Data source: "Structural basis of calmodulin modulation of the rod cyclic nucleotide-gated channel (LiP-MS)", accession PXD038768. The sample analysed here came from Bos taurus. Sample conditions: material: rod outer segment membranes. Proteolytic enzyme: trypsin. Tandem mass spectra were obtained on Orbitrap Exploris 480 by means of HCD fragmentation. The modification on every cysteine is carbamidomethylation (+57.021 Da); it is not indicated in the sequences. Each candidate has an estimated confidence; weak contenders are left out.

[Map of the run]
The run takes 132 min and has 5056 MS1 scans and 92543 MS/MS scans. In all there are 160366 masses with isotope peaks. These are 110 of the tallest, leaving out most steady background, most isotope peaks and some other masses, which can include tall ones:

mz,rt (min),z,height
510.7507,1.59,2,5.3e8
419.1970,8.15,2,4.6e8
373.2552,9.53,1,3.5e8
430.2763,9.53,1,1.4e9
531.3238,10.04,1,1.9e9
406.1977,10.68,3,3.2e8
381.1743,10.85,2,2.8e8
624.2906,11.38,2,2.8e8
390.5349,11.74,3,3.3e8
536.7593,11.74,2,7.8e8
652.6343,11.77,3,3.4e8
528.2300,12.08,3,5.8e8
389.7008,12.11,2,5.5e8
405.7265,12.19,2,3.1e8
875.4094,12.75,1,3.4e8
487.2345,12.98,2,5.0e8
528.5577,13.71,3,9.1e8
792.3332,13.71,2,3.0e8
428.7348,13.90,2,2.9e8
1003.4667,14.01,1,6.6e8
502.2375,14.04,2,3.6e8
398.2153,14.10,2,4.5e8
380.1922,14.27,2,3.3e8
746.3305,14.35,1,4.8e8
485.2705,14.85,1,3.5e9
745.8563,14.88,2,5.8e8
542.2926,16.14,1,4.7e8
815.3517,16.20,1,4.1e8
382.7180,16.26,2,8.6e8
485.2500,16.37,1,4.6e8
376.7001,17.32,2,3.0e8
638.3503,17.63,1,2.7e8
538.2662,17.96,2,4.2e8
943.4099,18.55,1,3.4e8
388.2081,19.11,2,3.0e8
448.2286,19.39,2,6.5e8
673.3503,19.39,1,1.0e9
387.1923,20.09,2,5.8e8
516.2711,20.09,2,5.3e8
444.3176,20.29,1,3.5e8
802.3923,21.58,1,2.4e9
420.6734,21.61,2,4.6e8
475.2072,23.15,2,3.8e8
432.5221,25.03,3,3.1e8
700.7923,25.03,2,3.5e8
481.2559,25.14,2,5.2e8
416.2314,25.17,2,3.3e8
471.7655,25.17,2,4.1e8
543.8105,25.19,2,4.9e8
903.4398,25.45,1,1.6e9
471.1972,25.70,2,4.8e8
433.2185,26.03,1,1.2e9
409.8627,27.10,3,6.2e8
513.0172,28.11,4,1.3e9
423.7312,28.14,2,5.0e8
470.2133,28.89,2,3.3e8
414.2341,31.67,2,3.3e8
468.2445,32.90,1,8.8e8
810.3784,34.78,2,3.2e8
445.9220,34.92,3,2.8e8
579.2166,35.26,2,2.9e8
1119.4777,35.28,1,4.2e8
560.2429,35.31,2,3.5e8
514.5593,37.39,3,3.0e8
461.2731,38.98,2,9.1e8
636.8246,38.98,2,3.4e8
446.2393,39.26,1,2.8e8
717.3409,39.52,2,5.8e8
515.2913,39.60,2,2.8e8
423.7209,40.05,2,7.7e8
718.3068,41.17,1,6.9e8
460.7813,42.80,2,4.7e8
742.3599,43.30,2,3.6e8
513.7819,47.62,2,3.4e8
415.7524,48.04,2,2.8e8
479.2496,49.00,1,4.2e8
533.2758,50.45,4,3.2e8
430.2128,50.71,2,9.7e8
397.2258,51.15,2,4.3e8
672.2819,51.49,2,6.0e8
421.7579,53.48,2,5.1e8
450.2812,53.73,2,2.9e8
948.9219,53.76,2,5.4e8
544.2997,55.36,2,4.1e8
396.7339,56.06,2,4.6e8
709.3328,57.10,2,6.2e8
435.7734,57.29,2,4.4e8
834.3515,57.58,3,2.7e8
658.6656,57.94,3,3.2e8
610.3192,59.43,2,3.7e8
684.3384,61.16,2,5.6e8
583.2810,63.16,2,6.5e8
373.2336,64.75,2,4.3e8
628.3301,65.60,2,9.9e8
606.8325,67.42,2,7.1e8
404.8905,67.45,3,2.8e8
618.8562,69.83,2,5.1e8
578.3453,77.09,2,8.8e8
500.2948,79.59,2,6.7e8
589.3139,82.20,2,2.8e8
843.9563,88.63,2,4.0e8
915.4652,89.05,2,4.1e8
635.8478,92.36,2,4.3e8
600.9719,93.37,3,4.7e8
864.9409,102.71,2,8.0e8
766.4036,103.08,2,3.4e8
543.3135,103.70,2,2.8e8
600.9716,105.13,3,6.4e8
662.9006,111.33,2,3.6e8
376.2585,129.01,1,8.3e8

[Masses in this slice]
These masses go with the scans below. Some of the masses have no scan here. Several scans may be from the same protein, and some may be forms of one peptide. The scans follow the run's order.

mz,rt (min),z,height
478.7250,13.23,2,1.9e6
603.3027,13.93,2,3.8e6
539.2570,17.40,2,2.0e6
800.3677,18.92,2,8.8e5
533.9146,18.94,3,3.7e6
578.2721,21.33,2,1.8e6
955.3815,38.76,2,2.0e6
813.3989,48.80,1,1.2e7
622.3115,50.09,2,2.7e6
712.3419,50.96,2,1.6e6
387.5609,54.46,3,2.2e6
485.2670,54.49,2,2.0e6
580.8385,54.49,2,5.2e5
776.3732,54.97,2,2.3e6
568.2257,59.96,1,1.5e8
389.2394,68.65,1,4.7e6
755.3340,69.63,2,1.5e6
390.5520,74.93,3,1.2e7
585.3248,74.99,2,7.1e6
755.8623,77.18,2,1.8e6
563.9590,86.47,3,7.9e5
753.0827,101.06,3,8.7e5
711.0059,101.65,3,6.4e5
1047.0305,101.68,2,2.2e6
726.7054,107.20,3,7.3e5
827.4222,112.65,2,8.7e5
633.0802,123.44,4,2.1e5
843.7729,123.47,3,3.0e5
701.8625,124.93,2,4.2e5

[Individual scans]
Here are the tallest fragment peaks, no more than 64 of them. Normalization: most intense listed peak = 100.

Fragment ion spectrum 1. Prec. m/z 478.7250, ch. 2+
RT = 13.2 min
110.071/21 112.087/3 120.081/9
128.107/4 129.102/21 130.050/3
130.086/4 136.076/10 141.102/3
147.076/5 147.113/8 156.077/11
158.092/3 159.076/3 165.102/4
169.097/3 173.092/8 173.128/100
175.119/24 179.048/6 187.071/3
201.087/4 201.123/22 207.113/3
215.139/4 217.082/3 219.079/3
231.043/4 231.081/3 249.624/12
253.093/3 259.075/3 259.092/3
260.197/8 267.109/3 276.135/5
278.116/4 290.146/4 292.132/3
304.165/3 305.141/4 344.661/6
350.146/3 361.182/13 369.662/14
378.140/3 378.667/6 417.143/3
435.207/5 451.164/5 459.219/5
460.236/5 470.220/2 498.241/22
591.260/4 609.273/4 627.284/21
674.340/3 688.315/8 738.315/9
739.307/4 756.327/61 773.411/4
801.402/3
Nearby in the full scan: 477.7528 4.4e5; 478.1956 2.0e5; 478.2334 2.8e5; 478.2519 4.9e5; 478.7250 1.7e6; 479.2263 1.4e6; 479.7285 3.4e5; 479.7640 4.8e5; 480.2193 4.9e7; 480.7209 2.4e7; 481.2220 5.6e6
What it could be:
1. SIEEHADR (99%)
From: Unconventional myosin-Va (MYO5A, G3MZH3)
Fragment matches: imm H (110.071) | imm R-NH3 (112.087) | y1-NH3 (158.092) | int AD-CO (159.076) | a2 (173.128) | y1 (175.119) | int AD (187.071) | b2 (201.123) | y4++ (249.624) | int EE (259.092) | int EH (267.109) | y2 (290.146) | y5-H2O++ (305.141) | y3 (361.182) | y6-H2O++ (369.662) | y6++ (378.667) | y7++ (435.207) | y4 (498.241) | y5-H2O (609.273) | y5 (627.284) | y6-H2O (738.315) | y6 (756.327)

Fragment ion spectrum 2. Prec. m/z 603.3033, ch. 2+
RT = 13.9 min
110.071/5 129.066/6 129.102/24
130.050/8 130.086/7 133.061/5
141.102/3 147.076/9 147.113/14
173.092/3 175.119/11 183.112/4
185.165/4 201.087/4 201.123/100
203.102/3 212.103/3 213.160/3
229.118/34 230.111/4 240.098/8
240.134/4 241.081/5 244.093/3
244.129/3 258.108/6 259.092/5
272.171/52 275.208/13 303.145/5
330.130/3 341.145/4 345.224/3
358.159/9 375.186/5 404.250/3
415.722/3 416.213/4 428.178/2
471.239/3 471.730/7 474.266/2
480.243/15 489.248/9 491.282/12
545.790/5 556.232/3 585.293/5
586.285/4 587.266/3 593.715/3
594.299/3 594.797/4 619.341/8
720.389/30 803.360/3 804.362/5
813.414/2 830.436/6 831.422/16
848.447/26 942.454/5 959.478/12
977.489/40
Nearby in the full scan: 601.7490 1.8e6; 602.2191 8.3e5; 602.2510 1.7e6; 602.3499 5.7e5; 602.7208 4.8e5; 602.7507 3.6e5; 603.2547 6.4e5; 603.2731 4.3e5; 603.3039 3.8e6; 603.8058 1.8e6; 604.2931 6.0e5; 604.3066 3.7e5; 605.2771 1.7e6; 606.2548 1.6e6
What it could be:
1. DLEQTQSEKK (99%)
From: Unconventional myosin-Va (MYO5A, G3MZH3)
Fragment matches: y1-H2O (129.102) | y1-NH3 (130.086) | y1 (147.113) | a2 (201.123) | int QT-H2O (212.103) | b2 (229.118) | int QT (230.111) | int EQ-H2O (240.098) | int EQ (258.108) | y2 (275.208) | b3 (358.159) | y3 (404.250) | y7-H2O++ (415.722) | y7-NH3++ (416.213) | y8-H2O++ (480.243) | y8++ (489.248) | y4 (491.282) | y9++ (545.790) | b5 (587.266) | prec-H2O++ (594.299) | prec-NH3++ (594.797) | y5 (619.341) | y6 (720.389) | y7-H2O (830.436) | y7-NH3 (831.422) | y7 (848.447) | y8-H2O (959.478) | y8 (977.489)

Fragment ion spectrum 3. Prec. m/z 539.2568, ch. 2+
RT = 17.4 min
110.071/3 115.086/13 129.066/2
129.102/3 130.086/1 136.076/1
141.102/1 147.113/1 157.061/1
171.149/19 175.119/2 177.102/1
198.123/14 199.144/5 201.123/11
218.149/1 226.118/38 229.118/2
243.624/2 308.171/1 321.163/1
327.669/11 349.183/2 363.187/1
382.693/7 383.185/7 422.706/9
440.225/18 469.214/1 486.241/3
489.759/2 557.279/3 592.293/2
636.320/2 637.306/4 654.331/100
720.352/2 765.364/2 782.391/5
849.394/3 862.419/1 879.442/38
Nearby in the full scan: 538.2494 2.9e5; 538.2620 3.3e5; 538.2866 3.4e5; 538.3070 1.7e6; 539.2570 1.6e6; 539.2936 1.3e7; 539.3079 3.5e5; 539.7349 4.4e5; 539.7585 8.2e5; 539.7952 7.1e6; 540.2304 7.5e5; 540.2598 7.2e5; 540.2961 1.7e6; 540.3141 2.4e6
Against scan 2, this peptide measures about 128.09 Da lighter. Shared peaks include that scan's b2 and y1. Shifted by that mass: that scan's y4 to 363.187 (y3 here), y6 to 592.293 (y5 here), y7 to 720.352 (y6 here), y8 to 849.394 (y7 here).
What it could be:
1. DLEQTQSEK (90%)
From: Unconventional myosin-Va (MYO5A, G3MZH3)
Fragment matches: y1-H2O (129.102) | y1-NH3 (130.086) | y1 (147.113) | a2 (201.123) | b2 (229.118) | y3 (363.187) | y5 (592.293) | y6 (720.352) | y7 (849.394)

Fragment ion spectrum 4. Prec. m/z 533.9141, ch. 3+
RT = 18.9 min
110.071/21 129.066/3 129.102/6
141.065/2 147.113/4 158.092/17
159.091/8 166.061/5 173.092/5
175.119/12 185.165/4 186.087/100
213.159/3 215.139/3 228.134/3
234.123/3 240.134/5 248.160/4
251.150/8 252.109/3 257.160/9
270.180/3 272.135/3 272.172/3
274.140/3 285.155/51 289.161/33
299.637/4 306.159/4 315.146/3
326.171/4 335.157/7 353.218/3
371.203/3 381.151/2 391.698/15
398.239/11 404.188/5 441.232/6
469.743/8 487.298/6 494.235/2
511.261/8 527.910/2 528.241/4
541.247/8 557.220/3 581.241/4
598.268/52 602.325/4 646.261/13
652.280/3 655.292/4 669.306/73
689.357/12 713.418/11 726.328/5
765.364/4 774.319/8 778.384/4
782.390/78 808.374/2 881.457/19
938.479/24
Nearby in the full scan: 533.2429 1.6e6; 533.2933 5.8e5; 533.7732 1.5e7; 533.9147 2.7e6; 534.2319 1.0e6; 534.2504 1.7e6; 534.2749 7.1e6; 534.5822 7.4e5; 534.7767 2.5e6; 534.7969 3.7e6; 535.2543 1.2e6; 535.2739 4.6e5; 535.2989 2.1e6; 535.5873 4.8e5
What it could be:
1. RVDCDQHSDIAQR (90%)
From: Endoplasmic reticulum resident protein 44 (ERP44, Q3T0L2)
Fragment matches: imm H (110.071) | y1-NH3 (158.092) | y1 (175.119) | b3 (371.203) | y4 (487.298) | prec-H2O+++ (527.910) | prec-NH3+++ (528.241) | b9++ (557.220) | y5 (602.325) | b5 (646.261) | y6 (689.357) | b6 (774.319)

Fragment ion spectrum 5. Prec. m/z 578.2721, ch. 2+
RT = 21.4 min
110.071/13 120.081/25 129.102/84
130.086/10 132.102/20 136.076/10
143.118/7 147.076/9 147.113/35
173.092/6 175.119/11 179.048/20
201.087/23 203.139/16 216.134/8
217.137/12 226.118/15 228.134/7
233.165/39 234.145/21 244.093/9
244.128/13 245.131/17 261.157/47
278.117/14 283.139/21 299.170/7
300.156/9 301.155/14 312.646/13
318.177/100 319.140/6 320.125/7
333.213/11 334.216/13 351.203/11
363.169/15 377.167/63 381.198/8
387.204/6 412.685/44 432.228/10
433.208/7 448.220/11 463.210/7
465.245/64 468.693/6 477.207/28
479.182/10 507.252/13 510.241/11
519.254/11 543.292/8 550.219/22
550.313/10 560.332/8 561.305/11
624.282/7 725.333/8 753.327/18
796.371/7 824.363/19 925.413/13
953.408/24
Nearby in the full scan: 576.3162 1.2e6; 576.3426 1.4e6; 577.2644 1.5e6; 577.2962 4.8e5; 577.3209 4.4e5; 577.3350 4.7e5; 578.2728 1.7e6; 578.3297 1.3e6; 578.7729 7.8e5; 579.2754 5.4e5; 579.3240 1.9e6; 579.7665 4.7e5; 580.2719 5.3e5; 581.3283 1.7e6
What it could be:
1. RSHENEAEAL (99%)
From: Unconventional myosin-Va (MYO5A, G3MZH3)
Fragment matches: imm H (110.071) | y1 (132.102) | y2 (203.139) | b5++ (312.646) | b6++ (377.167) | b3 (381.198) | b7++ (412.685) | b8-NH3++ (468.693) | b8++ (477.207) | b4 (510.241) | b5 (624.282) | a6 (725.333) | b6 (753.327) | a7 (796.371) | b7 (824.363) | a8 (925.413) | b8 (953.408)

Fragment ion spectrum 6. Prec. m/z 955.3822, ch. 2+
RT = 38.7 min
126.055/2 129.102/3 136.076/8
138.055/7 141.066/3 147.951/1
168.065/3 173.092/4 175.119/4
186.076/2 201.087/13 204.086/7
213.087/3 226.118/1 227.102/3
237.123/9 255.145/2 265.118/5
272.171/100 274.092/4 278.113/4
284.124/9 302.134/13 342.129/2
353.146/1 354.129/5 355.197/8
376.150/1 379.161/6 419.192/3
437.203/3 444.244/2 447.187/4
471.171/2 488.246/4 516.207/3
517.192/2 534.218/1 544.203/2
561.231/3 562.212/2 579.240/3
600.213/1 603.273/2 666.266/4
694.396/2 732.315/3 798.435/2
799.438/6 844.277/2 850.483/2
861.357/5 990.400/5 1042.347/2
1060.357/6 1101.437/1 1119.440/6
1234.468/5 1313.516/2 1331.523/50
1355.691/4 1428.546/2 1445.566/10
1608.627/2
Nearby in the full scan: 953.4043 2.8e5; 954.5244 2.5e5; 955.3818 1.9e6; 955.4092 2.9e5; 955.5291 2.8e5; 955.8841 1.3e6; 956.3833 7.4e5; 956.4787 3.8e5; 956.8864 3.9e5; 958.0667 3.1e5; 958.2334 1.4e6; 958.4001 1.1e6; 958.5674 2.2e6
What it could be:
1. AETYNPDEEEEDTDPR (99%)
From: cAMP-dependent protein kinase type II-alpha regulatory subunit (PRKAR2A, P00515)
Fragment matches: imm Y (136.076) | a2 (173.092) | y1 (175.119) | b2 (201.087) | int PD (213.087) | int TY-CO (237.123) | y2-NH3 (255.145) | int TY (265.118) | y2 (272.171) | int YN (278.113) | b3-H2O (284.124) | b3 (302.134) | int PDE (342.129) | int TYN (379.161) | b4-H2O (447.187) | int PDEE (471.171) | y4 (488.246) | b5-H2O (561.231) | b5-NH3 (562.212) | b5 (579.240) | int PDEEE (600.213) | y5 (603.273) | y11++ (666.266) | y6 (732.315) | y7 (861.357) | y8 (990.400) | y9-H2O (1101.437) | y9 (1119.440) | y10 (1234.468) | y11-H2O (1313.516) | y11 (1331.523) | y12-NH3 (1428.546) | y12 (1445.566) | y13 (1608.627)

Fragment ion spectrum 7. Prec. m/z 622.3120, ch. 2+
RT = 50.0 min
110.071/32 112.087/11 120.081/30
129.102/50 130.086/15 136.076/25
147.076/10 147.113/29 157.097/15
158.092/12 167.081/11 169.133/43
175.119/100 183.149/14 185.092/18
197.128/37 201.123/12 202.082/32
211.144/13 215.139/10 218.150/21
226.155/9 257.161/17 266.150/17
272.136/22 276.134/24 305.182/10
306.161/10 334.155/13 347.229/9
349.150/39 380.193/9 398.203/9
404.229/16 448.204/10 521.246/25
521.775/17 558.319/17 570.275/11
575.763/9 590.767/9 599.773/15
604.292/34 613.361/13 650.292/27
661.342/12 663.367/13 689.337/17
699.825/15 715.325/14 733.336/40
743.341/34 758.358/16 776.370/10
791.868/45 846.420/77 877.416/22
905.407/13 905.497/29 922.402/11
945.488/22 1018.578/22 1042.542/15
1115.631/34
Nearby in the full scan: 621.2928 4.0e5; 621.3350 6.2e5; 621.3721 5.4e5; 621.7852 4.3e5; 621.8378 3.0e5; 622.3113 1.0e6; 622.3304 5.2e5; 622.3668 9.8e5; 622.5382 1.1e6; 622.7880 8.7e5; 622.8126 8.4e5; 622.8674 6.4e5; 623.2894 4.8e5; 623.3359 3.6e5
What it could be:
1. GGSPVIEGVDDAK (99%)
From: Unconventional myosin-Va (MYO5A, G3MZH3)
Fragment matches: y1-H2O (129.102) | y1-NH3 (130.086) | y1 (147.113) | y2-NH3 (201.123) | b3 (202.082) | y2 (218.150) | b5-H2O (380.193) | b5 (398.203) | y4 (448.204) | y10++ (521.775) | y6 (604.292) | y7-H2O (715.325) | y7 (733.336) | y8 (846.420) | y9 (945.488) | y10 (1042.542)

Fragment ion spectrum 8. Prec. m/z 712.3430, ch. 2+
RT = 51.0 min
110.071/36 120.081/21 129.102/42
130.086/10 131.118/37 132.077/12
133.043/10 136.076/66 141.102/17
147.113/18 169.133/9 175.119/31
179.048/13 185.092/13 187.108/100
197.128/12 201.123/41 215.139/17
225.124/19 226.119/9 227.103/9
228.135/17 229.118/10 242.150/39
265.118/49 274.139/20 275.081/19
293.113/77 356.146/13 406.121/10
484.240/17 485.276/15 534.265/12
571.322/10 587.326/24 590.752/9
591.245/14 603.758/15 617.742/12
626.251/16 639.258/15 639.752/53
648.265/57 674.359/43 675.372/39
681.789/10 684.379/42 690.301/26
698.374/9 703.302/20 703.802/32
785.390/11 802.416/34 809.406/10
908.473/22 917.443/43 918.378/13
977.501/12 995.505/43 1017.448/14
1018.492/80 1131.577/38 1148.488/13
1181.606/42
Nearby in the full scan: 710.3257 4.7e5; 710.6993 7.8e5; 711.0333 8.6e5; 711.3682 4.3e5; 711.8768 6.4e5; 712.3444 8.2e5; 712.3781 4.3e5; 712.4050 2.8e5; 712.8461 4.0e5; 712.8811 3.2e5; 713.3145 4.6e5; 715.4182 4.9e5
What it could be:
1. YEITDQSGGAGGLR (99%)
From: Transmembrane emp24 domain-containing protein 10 (TMED10, Q5E971)
Fragment matches: imm Y (136.076) | y1 (175.119) | int GGL (228.135) | a2 (265.118) | b2 (293.113) | y7 (587.326) | y8 (674.359) | y9-NH3 (785.390) | y9 (802.416) | y10 (917.443) | y11 (1018.492) | y12 (1131.577)

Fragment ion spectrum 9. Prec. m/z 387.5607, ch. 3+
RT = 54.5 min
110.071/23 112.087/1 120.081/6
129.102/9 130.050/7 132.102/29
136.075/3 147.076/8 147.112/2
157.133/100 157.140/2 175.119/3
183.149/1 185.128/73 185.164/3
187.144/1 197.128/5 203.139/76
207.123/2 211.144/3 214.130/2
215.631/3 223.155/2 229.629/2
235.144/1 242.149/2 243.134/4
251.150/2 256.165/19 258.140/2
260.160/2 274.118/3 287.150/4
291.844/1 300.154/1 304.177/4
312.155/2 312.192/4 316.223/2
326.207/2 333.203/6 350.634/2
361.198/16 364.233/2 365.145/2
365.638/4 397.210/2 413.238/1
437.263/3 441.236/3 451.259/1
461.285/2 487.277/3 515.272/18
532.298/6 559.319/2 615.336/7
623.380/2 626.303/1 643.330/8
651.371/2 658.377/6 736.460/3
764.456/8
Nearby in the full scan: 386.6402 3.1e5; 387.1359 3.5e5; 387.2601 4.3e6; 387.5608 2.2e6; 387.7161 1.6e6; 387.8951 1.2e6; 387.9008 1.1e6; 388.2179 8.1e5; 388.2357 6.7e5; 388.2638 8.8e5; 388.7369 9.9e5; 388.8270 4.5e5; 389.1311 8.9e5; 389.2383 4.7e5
What it could be:
1. FRHPLLHIQ (90%)
From: Endoplasmic reticulum resident protein 44 (ERP44, Q3T0L2)
Fragment matches: imm H (110.071) | imm R-NH3 (112.087) | imm F (120.081) | y1-NH3 (130.050) | y1 (147.076) | y2-H2O (242.149) | y2-NH3 (243.134) | y2 (260.160) | b2-NH3 (287.150) | b2 (304.177) | a3 (413.238) | b3 (441.236) | b7++ (451.259) | y5 (623.380) | b5 (651.371) | a6 (736.460) | b6 (764.456)

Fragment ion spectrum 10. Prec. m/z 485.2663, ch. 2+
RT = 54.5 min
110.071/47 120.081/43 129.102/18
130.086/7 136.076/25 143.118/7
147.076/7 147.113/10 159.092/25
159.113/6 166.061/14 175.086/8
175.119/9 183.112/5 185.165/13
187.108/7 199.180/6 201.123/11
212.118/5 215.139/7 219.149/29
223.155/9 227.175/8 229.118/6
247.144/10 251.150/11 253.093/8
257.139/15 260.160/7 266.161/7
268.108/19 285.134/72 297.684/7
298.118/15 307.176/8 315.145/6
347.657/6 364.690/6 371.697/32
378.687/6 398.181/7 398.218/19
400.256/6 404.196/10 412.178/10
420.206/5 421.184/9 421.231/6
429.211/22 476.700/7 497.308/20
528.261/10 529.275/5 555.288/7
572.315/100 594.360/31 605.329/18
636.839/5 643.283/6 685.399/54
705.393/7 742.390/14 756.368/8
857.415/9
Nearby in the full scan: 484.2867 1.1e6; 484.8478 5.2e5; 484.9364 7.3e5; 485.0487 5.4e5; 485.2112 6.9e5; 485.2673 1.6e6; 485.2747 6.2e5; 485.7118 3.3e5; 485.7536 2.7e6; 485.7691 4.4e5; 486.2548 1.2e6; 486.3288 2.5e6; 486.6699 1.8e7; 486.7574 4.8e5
What it could be:
1. FHLPVNSR (35%)
2. none of these (65%)
From: Transmembrane emp24 domain-containing protein 10 (TMED10, Q5E971), if the peptide is right
Fragment matches: imm H (110.071) | imm F (120.081) | y1 (175.119) | a2 (257.139) | b2 (285.134) | b3 (398.218) | y5-NH3 (555.288) | y5 (572.315) | y6 (685.399)

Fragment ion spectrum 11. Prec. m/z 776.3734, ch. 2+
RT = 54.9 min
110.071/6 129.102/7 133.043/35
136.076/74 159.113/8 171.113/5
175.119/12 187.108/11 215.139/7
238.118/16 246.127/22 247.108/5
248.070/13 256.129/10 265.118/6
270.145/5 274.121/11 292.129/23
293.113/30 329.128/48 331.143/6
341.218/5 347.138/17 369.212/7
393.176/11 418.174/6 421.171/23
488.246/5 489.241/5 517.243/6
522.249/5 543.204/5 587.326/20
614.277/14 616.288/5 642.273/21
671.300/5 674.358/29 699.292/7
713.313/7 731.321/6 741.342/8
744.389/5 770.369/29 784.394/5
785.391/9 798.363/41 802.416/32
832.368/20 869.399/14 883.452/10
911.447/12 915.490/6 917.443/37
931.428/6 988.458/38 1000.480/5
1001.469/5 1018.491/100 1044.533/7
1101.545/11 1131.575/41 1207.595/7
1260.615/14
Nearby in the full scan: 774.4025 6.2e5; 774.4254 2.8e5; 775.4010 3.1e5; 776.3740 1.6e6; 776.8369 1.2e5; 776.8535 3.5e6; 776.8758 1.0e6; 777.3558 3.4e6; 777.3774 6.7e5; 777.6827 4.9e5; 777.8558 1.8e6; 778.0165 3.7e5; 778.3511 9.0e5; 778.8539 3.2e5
Against scan 8, the neutral mass is about 128.06 Da heavier. Recurring here: scan 8's y1, y7, y8, y9, y10, y11 and y12. Moved by the same mass: scan 8's b2 to 421.171 (b4 here).
What it could be:
1. GAYEITDQSGGAGGLR (99%)
From: Transmembrane emp24 domain-containing protein 10 (TMED10, Q5E971)
Fragment matches: imm Y (136.076) | int GL (171.113) | y1 (175.119) | int IT (215.139) | int YE-CO (265.118) | b3-H2O (274.121) | b3 (292.129) | int YE (293.113) | a4 (393.176) | b4 (421.171) | y7 (587.326) | y8 (674.358) | y9-NH3 (785.391) | y9 (802.416) | y10 (917.443) | y11-H2O (1000.480) | y11-NH3 (1001.469) | y11 (1018.491) | y12 (1131.575) | y13 (1260.615)

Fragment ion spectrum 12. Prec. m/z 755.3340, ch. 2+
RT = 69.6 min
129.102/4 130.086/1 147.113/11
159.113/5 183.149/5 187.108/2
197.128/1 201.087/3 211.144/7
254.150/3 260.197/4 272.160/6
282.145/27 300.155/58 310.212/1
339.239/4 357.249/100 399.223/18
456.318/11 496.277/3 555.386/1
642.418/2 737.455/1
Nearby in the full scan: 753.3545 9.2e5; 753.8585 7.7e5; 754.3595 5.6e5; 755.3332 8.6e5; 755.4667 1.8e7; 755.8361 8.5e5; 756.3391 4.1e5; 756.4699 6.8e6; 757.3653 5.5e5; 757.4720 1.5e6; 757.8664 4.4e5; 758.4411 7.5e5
What it could be: no reliable match

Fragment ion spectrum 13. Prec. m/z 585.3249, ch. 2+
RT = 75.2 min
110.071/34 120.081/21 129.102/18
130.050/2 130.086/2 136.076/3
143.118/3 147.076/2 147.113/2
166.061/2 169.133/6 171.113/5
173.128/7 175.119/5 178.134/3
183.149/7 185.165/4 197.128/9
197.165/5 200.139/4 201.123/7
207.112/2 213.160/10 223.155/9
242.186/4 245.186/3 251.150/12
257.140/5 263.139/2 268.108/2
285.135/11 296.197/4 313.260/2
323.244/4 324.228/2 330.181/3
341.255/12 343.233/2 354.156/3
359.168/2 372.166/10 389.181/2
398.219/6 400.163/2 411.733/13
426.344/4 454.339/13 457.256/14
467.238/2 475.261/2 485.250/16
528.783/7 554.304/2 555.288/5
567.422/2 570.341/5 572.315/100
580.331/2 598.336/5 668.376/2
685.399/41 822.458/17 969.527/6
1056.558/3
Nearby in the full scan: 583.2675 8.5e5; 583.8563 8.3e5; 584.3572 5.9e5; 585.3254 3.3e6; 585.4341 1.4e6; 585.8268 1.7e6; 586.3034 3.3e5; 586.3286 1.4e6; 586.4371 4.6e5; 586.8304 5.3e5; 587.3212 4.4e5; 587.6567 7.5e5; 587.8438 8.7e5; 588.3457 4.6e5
What it could be:
1. ISFHLPVNSR (99%)
From: Transmembrane emp24 domain-containing protein 10 (TMED10, Q5E971)
Fragment matches: imm H (110.071) | imm F (120.081) | int PV-CO (169.133) | a2 (173.128) | y1 (175.119) | int PV (197.128) | b2 (201.123) | int HL-CO (223.155) | int HL (251.150) | int FH-CO (257.140) | int FH (285.135) | b3-H2O (330.181) | int SFH-H2O (354.156) | y3-NH3 (359.168) | int SFH (372.166) | int FHL (398.219) | y7++ (411.733) | y4-H2O (457.256) | b4-H2O (467.238) | y4 (475.261) | b4 (485.250) | y9++ (528.783) | y5-H2O (554.304) | y5-NH3 (555.288) | a5 (570.341) | y5 (572.315) | b5 (598.336) | y6-NH3 (668.376) | y6 (685.399) | y7 (822.458) | y8 (969.527) | y9 (1056.558)

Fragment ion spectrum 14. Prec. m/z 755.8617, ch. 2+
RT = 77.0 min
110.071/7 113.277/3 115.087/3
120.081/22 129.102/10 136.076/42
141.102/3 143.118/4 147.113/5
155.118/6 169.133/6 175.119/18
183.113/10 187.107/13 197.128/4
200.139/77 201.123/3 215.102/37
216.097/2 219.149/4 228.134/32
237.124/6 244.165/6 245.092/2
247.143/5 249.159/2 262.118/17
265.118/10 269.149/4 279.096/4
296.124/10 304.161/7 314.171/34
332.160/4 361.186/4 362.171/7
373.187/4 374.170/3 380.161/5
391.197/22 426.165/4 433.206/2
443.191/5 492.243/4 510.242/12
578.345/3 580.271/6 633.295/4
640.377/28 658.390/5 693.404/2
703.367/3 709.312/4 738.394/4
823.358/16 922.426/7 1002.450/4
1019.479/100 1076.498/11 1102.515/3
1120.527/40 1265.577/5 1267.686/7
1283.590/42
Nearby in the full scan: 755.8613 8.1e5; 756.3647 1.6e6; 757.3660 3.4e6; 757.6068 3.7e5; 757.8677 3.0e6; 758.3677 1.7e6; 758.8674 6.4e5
What it could be:
1. NLYTPVNEFEER (99%)
From: Unconventional myosin-Va (MYO5A, G3MZH3)
Fragment matches: imm F (120.081) | imm Y (136.076) | int PV-CO (169.133) | y1 (175.119) | int PV (197.128) | a2 (200.139) | b2 (228.134) | int YT-CO (237.124) | int YT (265.118) | y2 (304.161) | int YTP (362.171) | b3-H2O (373.187) | b3-NH3 (374.170) | b3 (391.197) | y3 (433.206) | b4 (492.243) | y8++ (510.242) | y4 (580.271) | y10-H2O++ (633.295) | y5 (709.312) | y6 (823.358) | y7 (922.426) | y8-NH3 (1002.450) | y8 (1019.479) | y9-H2O (1102.515) | y9 (1120.527) | y10-H2O (1265.577) | y10 (1283.590)

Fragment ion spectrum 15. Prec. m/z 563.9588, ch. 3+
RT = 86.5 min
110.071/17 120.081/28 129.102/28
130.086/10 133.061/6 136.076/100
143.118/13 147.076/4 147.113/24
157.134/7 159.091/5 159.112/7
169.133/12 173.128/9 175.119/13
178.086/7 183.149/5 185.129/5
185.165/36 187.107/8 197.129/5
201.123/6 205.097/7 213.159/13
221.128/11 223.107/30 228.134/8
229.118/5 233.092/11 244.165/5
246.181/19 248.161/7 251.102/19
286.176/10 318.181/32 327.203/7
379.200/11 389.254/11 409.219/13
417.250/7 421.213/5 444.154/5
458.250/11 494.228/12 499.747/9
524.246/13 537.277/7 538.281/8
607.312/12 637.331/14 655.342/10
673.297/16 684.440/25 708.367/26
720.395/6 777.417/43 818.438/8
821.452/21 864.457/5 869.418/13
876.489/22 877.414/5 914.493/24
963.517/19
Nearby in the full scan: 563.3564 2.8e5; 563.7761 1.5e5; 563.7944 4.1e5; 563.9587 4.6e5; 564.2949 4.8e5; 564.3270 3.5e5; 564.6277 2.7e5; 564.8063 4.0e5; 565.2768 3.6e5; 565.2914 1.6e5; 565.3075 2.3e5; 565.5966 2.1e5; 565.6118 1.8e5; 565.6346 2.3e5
What it could be:
1. KTPADCPVIAIDSFR (99%)
From: Endoplasmic reticulum resident protein 44 (ERP44, Q3T0L2)
Fragment matches: imm F (120.081) | y1 (175.119) | b3 (327.203) | y3 (409.219) | y4 (524.246) | y5 (637.331) | b6 (673.297) | y6 (708.367) | y7 (821.452) | b8 (869.418)

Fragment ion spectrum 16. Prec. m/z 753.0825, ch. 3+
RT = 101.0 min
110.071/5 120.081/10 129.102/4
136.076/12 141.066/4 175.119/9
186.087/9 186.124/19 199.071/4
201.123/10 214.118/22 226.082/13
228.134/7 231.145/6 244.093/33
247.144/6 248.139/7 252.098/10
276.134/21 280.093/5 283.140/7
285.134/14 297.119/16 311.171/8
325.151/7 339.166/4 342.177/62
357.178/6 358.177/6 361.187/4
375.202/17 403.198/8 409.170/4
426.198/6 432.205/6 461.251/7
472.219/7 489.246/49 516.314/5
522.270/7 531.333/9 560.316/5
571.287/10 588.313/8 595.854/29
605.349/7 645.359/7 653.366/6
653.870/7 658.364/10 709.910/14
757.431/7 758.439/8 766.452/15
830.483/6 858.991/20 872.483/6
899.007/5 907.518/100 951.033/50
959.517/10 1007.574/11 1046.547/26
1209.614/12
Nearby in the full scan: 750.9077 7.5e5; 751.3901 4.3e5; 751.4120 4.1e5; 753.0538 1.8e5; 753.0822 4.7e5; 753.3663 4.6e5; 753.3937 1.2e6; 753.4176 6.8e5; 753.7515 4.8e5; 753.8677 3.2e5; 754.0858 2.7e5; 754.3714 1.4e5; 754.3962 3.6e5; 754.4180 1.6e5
What it could be:
1. ENISPGQIIDEPIRPVNIPR (99%)
From: Unconventional myosin-Va (MYO5A, G3MZH3)
Fragment matches: y1 (175.119) | b2-H2O (226.082) | b2 (244.093) | int PGQ (283.140) | int PVN (311.171) | b3-H2O (339.166) | b3 (357.178) | b4-H2O (426.198) | y9++ (531.333) | y10++ (595.854) | y11++ (653.366) | y11++ M+1 (653.870) | y12++ (709.910) | y13++ (766.452) | y14++ (830.483) | y15++ (858.991) | y16-NH3++ (899.007) | y16++ (907.518) | y17++ (951.033) | y18++ (1007.574)

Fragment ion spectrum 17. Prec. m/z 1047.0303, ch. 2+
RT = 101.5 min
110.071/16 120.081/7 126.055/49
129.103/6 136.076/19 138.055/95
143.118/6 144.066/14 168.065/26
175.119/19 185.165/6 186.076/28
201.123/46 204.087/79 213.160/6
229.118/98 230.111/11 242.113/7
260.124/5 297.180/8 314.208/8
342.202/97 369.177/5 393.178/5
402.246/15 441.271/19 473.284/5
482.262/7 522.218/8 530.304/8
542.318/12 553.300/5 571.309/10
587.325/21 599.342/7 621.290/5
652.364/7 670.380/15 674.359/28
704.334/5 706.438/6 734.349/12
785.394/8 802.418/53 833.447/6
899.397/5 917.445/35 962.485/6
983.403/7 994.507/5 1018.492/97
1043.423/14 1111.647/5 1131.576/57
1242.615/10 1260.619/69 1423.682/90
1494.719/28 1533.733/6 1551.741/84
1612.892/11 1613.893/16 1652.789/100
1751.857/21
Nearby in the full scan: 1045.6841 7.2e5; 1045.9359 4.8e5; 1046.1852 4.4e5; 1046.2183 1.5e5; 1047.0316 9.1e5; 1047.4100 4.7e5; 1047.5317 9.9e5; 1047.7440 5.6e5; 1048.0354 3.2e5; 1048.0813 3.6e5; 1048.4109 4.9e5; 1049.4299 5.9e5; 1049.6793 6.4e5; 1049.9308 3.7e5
Relative to scan 11, the neutral mass is about 541.31 Da heavier. Recurring here: that scan's y1, y7, y8, y9, y10, y11, y12 and y13. Shifted by that mass: scan 11's b3 to 833.447 (b8 here), b4 to 962.485 (b9 here).
What it could be:
1. DLLVTGAYEITDQSGGAGGLR (99%)
From: Transmembrane emp24 domain-containing protein 10 (TMED10, Q5E971)
Fragment matches: imm Y (136.076) | y1 (175.119) | int LV-CO (185.165) | a2 (201.123) | int LV (213.160) | b2 (229.118) | int TGA (230.111) | a3 (314.208) | b3 (342.202) | int TGAY (393.178) | y4 (402.246) | b4 (441.271) | y5 (473.284) | y6 (530.304) | b5 (542.318) | y7 (587.325) | b6 (599.342) | b7-H2O (652.364) | b7 (670.380) | y8 (674.359) | y9-NH3 (785.394) | y9 (802.418) | b8 (833.447) | y10 (917.445) | b9 (962.485) | y11 (1018.492) | y12 (1131.576) | y13-H2O (1242.615) | y13 (1260.619) | y14 (1423.682) | y15 (1494.719) | y16-H2O (1533.733) | y16 (1551.741) | y17 (1652.789) | y18 (1751.857)

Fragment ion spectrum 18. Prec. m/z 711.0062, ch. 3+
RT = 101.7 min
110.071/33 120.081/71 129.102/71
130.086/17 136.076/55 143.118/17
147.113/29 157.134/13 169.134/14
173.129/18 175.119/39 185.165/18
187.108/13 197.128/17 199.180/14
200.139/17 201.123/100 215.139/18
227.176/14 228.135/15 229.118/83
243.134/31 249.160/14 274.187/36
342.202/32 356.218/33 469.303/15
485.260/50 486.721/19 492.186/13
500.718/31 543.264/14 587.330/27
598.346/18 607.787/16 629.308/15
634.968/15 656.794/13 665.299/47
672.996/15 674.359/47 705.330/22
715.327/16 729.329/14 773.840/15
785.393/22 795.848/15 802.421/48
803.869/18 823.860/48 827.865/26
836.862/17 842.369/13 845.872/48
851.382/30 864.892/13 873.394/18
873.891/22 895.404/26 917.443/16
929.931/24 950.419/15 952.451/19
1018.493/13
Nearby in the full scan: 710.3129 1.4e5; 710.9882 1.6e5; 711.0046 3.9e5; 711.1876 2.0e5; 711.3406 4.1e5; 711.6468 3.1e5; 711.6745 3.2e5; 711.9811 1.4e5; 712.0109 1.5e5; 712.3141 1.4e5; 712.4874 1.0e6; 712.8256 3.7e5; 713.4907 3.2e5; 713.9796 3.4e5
What it could be:
1. DLLVTGAYEITDQSGGAGGLR + a potassium ion in place of a proton (+37.956 Da) (site open) (40%)
2. none of these (60%)
From: Transmembrane emp24 domain-containing protein 10 (TMED10, Q5E971), if the peptide is right
Fragment matches: imm Y (136.076) | y1 (175.119) | a2 (201.123) | int GGL (228.135) | b2 (229.118) | b3 (342.202) | y7 (587.330) | y19+++ (634.968) | y8 (674.359) | prec-NH3+++ (705.330) | y9-NH3 (785.393) | y9 (802.421) | y17-H2O++ (836.862) | y17++ (845.872) | y18++ (895.404) | y10 (917.443) | y11 (1018.493)

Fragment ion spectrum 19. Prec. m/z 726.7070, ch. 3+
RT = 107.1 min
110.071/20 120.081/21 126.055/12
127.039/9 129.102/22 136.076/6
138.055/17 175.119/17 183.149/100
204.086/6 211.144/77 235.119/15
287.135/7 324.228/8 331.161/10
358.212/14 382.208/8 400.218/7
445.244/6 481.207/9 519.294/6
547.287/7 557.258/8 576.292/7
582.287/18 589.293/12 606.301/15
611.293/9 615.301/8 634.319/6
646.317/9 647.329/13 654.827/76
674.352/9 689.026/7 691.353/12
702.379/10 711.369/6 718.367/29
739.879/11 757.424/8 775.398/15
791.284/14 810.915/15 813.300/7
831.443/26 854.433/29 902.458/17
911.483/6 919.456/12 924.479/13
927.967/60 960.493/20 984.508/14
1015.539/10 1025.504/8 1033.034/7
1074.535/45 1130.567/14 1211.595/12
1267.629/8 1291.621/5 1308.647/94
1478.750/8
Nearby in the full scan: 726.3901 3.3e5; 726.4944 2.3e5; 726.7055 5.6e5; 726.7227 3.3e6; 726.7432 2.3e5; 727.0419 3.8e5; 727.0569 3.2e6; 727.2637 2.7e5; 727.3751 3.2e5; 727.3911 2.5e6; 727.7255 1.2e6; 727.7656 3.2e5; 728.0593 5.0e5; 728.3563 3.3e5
What it could be:
1. KSDPIQELHDLAEITTPDR (99%)
From: Endoplasmic reticulum resident protein 44 (ERP44, Q3T0L2)
Fragment matches: imm H (110.071) | y1 (175.119) | b3 (331.161) | b10++ (582.287) | y5 (589.293) | y11++ (634.319) | b12++ (674.352) | y6 (702.379) | y8 (902.458) | b8 (911.483) | y16++ (924.479) | y9 (1015.539) | y18++ (1025.504) | y10 (1130.567) | y11 (1267.629)

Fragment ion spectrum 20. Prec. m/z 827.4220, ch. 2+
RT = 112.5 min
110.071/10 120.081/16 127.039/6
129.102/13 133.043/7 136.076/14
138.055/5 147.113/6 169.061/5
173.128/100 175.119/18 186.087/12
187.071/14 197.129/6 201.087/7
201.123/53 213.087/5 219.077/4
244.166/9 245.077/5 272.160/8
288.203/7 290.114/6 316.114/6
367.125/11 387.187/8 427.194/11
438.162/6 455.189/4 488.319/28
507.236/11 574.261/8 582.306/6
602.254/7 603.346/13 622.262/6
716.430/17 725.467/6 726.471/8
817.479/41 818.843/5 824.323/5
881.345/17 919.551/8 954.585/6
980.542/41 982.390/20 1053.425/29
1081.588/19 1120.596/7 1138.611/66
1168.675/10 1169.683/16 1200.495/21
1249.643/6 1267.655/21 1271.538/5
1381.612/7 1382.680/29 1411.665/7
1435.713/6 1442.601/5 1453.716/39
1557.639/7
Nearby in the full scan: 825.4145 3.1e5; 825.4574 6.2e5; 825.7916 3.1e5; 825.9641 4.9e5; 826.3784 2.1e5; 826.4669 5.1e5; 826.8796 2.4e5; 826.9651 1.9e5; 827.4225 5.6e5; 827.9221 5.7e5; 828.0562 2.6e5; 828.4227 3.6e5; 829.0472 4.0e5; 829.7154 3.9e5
What it could be:
1. SIADEGTYTLDSILR (99%)
From: Unconventional myosin-Va (MYO5A, G3MZH3)
Fragment matches: imm Y (136.076) | a2 (173.128) | y1 (175.119) | int AD (187.071) | b2 (201.123) | a3 (244.166) | int DE (245.077) | b3 (272.160) | y2 (288.203) | int ADE (316.114) | b4 (387.187) | y4 (488.319) | y5 (603.346) | y6 (716.430) | y7 (817.479) | y8 (980.542) | y9 (1081.588) | y10-H2O (1120.596) | y10 (1138.611) | y11-H2O (1249.643) | y11 (1267.655) | y12 (1382.680) | y13-H2O (1435.713) | y13 (1453.716)

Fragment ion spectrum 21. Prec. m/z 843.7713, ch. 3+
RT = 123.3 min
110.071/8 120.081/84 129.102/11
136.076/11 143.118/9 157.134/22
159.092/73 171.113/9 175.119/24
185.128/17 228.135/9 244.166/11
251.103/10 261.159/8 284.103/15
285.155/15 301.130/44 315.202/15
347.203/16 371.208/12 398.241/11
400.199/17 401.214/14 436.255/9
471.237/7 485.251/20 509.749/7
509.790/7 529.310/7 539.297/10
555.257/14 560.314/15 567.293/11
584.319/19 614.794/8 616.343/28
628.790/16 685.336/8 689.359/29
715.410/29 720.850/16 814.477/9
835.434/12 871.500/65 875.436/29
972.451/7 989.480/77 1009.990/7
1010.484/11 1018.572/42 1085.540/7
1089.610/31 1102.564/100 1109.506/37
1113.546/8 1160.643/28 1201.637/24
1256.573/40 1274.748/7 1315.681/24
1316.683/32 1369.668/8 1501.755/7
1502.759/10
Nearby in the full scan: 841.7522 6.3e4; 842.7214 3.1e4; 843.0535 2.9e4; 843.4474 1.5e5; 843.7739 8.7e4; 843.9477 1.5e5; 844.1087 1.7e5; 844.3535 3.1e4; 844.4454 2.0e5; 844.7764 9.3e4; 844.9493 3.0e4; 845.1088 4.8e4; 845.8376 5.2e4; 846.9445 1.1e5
What it could be:
1. VANILHDDCAFLAAFGVVSKPER (99%)
From: Endoplasmic reticulum resident protein 44 (ERP44, Q3T0L2)
Fragment matches: imm H (110.071) | imm F (120.081) | a2 (143.118) | b2 (171.113) | y1 (175.119) | int NI (228.135) | int FL (261.159) | b3 (285.155) | int VSK (315.202) | b4 (398.241) | y3 (401.214) | y8++ (436.255) | y9++ (509.790) | y4 (529.310) | b10++ (555.257) | y5 (616.343) | b11++ (628.790) | b12++ (685.336) | y6 (715.410) | b13++ (720.850) | y7 (814.477) | y8 (871.500) | y16-NH3++ (875.436) | y18++ (1009.990) | y18++ M+1 (1010.484) | y9 (1018.572) | y10 (1089.610) | b10 (1109.506) | y11 (1160.643) | b11 (1256.573) | b12 (1369.668)
Another precursor seems to contribute: AIWNVINWENVTAR/2 at m/z 843.44, with b2 (185.128) | y3 (347.203) | b3 (371.208) | b4 (485.251) | y5 (560.314) | b5 (584.319) | y6 (689.359) | y8 (989.480) | y9 (1102.564) | y10 (1201.637) | y11 (1315.681) | y12 (1501.755)

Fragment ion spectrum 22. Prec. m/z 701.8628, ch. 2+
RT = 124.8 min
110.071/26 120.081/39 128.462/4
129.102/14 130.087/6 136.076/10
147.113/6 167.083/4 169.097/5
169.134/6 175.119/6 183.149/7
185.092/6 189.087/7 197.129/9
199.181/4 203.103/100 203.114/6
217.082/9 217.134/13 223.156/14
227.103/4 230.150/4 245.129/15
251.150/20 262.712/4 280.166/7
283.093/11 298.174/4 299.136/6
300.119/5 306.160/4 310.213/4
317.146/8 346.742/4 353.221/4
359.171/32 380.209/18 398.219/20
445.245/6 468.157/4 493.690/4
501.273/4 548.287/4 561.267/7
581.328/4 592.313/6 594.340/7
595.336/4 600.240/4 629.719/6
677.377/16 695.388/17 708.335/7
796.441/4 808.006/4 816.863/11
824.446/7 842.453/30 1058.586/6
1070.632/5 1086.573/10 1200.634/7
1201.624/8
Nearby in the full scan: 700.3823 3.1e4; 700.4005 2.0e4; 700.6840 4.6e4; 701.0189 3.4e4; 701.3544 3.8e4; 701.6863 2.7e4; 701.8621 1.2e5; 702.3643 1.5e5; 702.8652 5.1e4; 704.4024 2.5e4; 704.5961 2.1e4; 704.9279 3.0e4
What it could be:
1. HIFPVTFPFNPS (99%)
From: Unconventional myosin-Va (MYO5A, G3MZH3)
Fragment matches: imm H (110.071) | imm F (120.081) | int PV-CO (169.134) | y2-H2O (185.092) | int PV (197.129) | y2 (203.103) | int FP-CO (217.134) | a2 (223.156) | int FP (245.129) | b2 (251.150) | int PVT-H2O (280.166) | int PVT (298.174) | y3-H2O (299.136) | y3-NH3 (300.119) | y3 (317.146) | int PFN (359.171) | b3-H2O (380.209) | b3 (398.219) | int FPVT (445.245) | y5 (561.267) | b5 (594.340) | b6-H2O (677.377) | b6 (695.388) | y6 (708.335) | b7-H2O (824.446) | b7 (842.453) | a9 (1058.586) | b9 (1086.573)

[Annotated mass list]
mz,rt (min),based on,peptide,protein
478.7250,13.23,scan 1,SIEEHADR,MYO5A
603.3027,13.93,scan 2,DLEQTQSEKK,MYO5A
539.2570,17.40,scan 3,DLEQTQSEK,MYO5A
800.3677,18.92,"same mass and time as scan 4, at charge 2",RVDCDQHSDIAQR,ERP44
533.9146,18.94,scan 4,RVDCDQHSDIAQR,ERP44
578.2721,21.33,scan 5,RSHENEAEAL,MYO5A
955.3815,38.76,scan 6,AETYNPDEEEEDTDPR,PRKAR2A
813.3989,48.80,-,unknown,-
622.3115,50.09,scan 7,GGSPVIEGVDDAK,MYO5A
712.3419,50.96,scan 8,YEITDQSGGAGGLR,TMED10
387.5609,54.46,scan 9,FRHPLLHIQ,ERP44
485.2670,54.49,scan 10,FHLPVNSR (only a guess),"TMED10, if the peptide is right"
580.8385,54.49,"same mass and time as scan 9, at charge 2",FRHPLLHIQ,ERP44
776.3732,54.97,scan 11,GAYEITDQSGGAGGLR,TMED10
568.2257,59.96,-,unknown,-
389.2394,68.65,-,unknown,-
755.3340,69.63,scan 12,unknown,-
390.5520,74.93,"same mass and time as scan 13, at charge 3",ISFHLPVNSR,TMED10
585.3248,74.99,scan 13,ISFHLPVNSR,TMED10
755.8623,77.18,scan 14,NLYTPVNEFEER,MYO5A
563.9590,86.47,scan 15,KTPADCPVIAIDSFR,ERP44
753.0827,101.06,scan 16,ENISPGQIIDEPIRPVNIPR,MYO5A
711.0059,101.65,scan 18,DLLVTGAYEITDQSGGAGGLR with a potassium ion in place of a proton (+37.956 Da) (unlocalised) (only a guess),"TMED10, if the peptide is right"
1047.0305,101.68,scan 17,DLLVTGAYEITDQSGGAGGLR,TMED10
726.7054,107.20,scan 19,KSDPIQELHDLAEITTPDR,ERP44
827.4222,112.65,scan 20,SIADEGTYTLDSILR,MYO5A
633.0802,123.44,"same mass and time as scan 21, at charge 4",VANILHDDCAFLAAFGVVSKPER,ERP44
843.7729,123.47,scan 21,VANILHDDCAFLAAFGVVSKPER,ERP44
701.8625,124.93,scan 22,HIFPVTFPFNPS,MYO5A

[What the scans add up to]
- Scans 1, 2, 3, 5, 7, 14, 16, 20 and 22: 9 peptides of Unconventional myosin-Va (MYO5A, G3MZH3). These scans cover residues 291-303, 998-1015, 1358-1367, 1474-1493, 1677-1691, 1809-1820 and 1848-1859 of its 1880 residues.
- Scans 4, 9, 15, 19 and 21: 5 peptides of Endoplasmic reticulum resident protein 44 (ERP44, Q3T0L2). These scans cover residues 89-101, 140-158, 181-203 and 304-327 of its 406 residues.
- Scans 8, 11, 13 and 17: 4 peptides of Transmembrane emp24 domain-containing protein 10 (TMED10, Q5E971). These scans cover residues 32-41 and 51-71 of its 219 residues. Scans 10 and 18 may belong here too.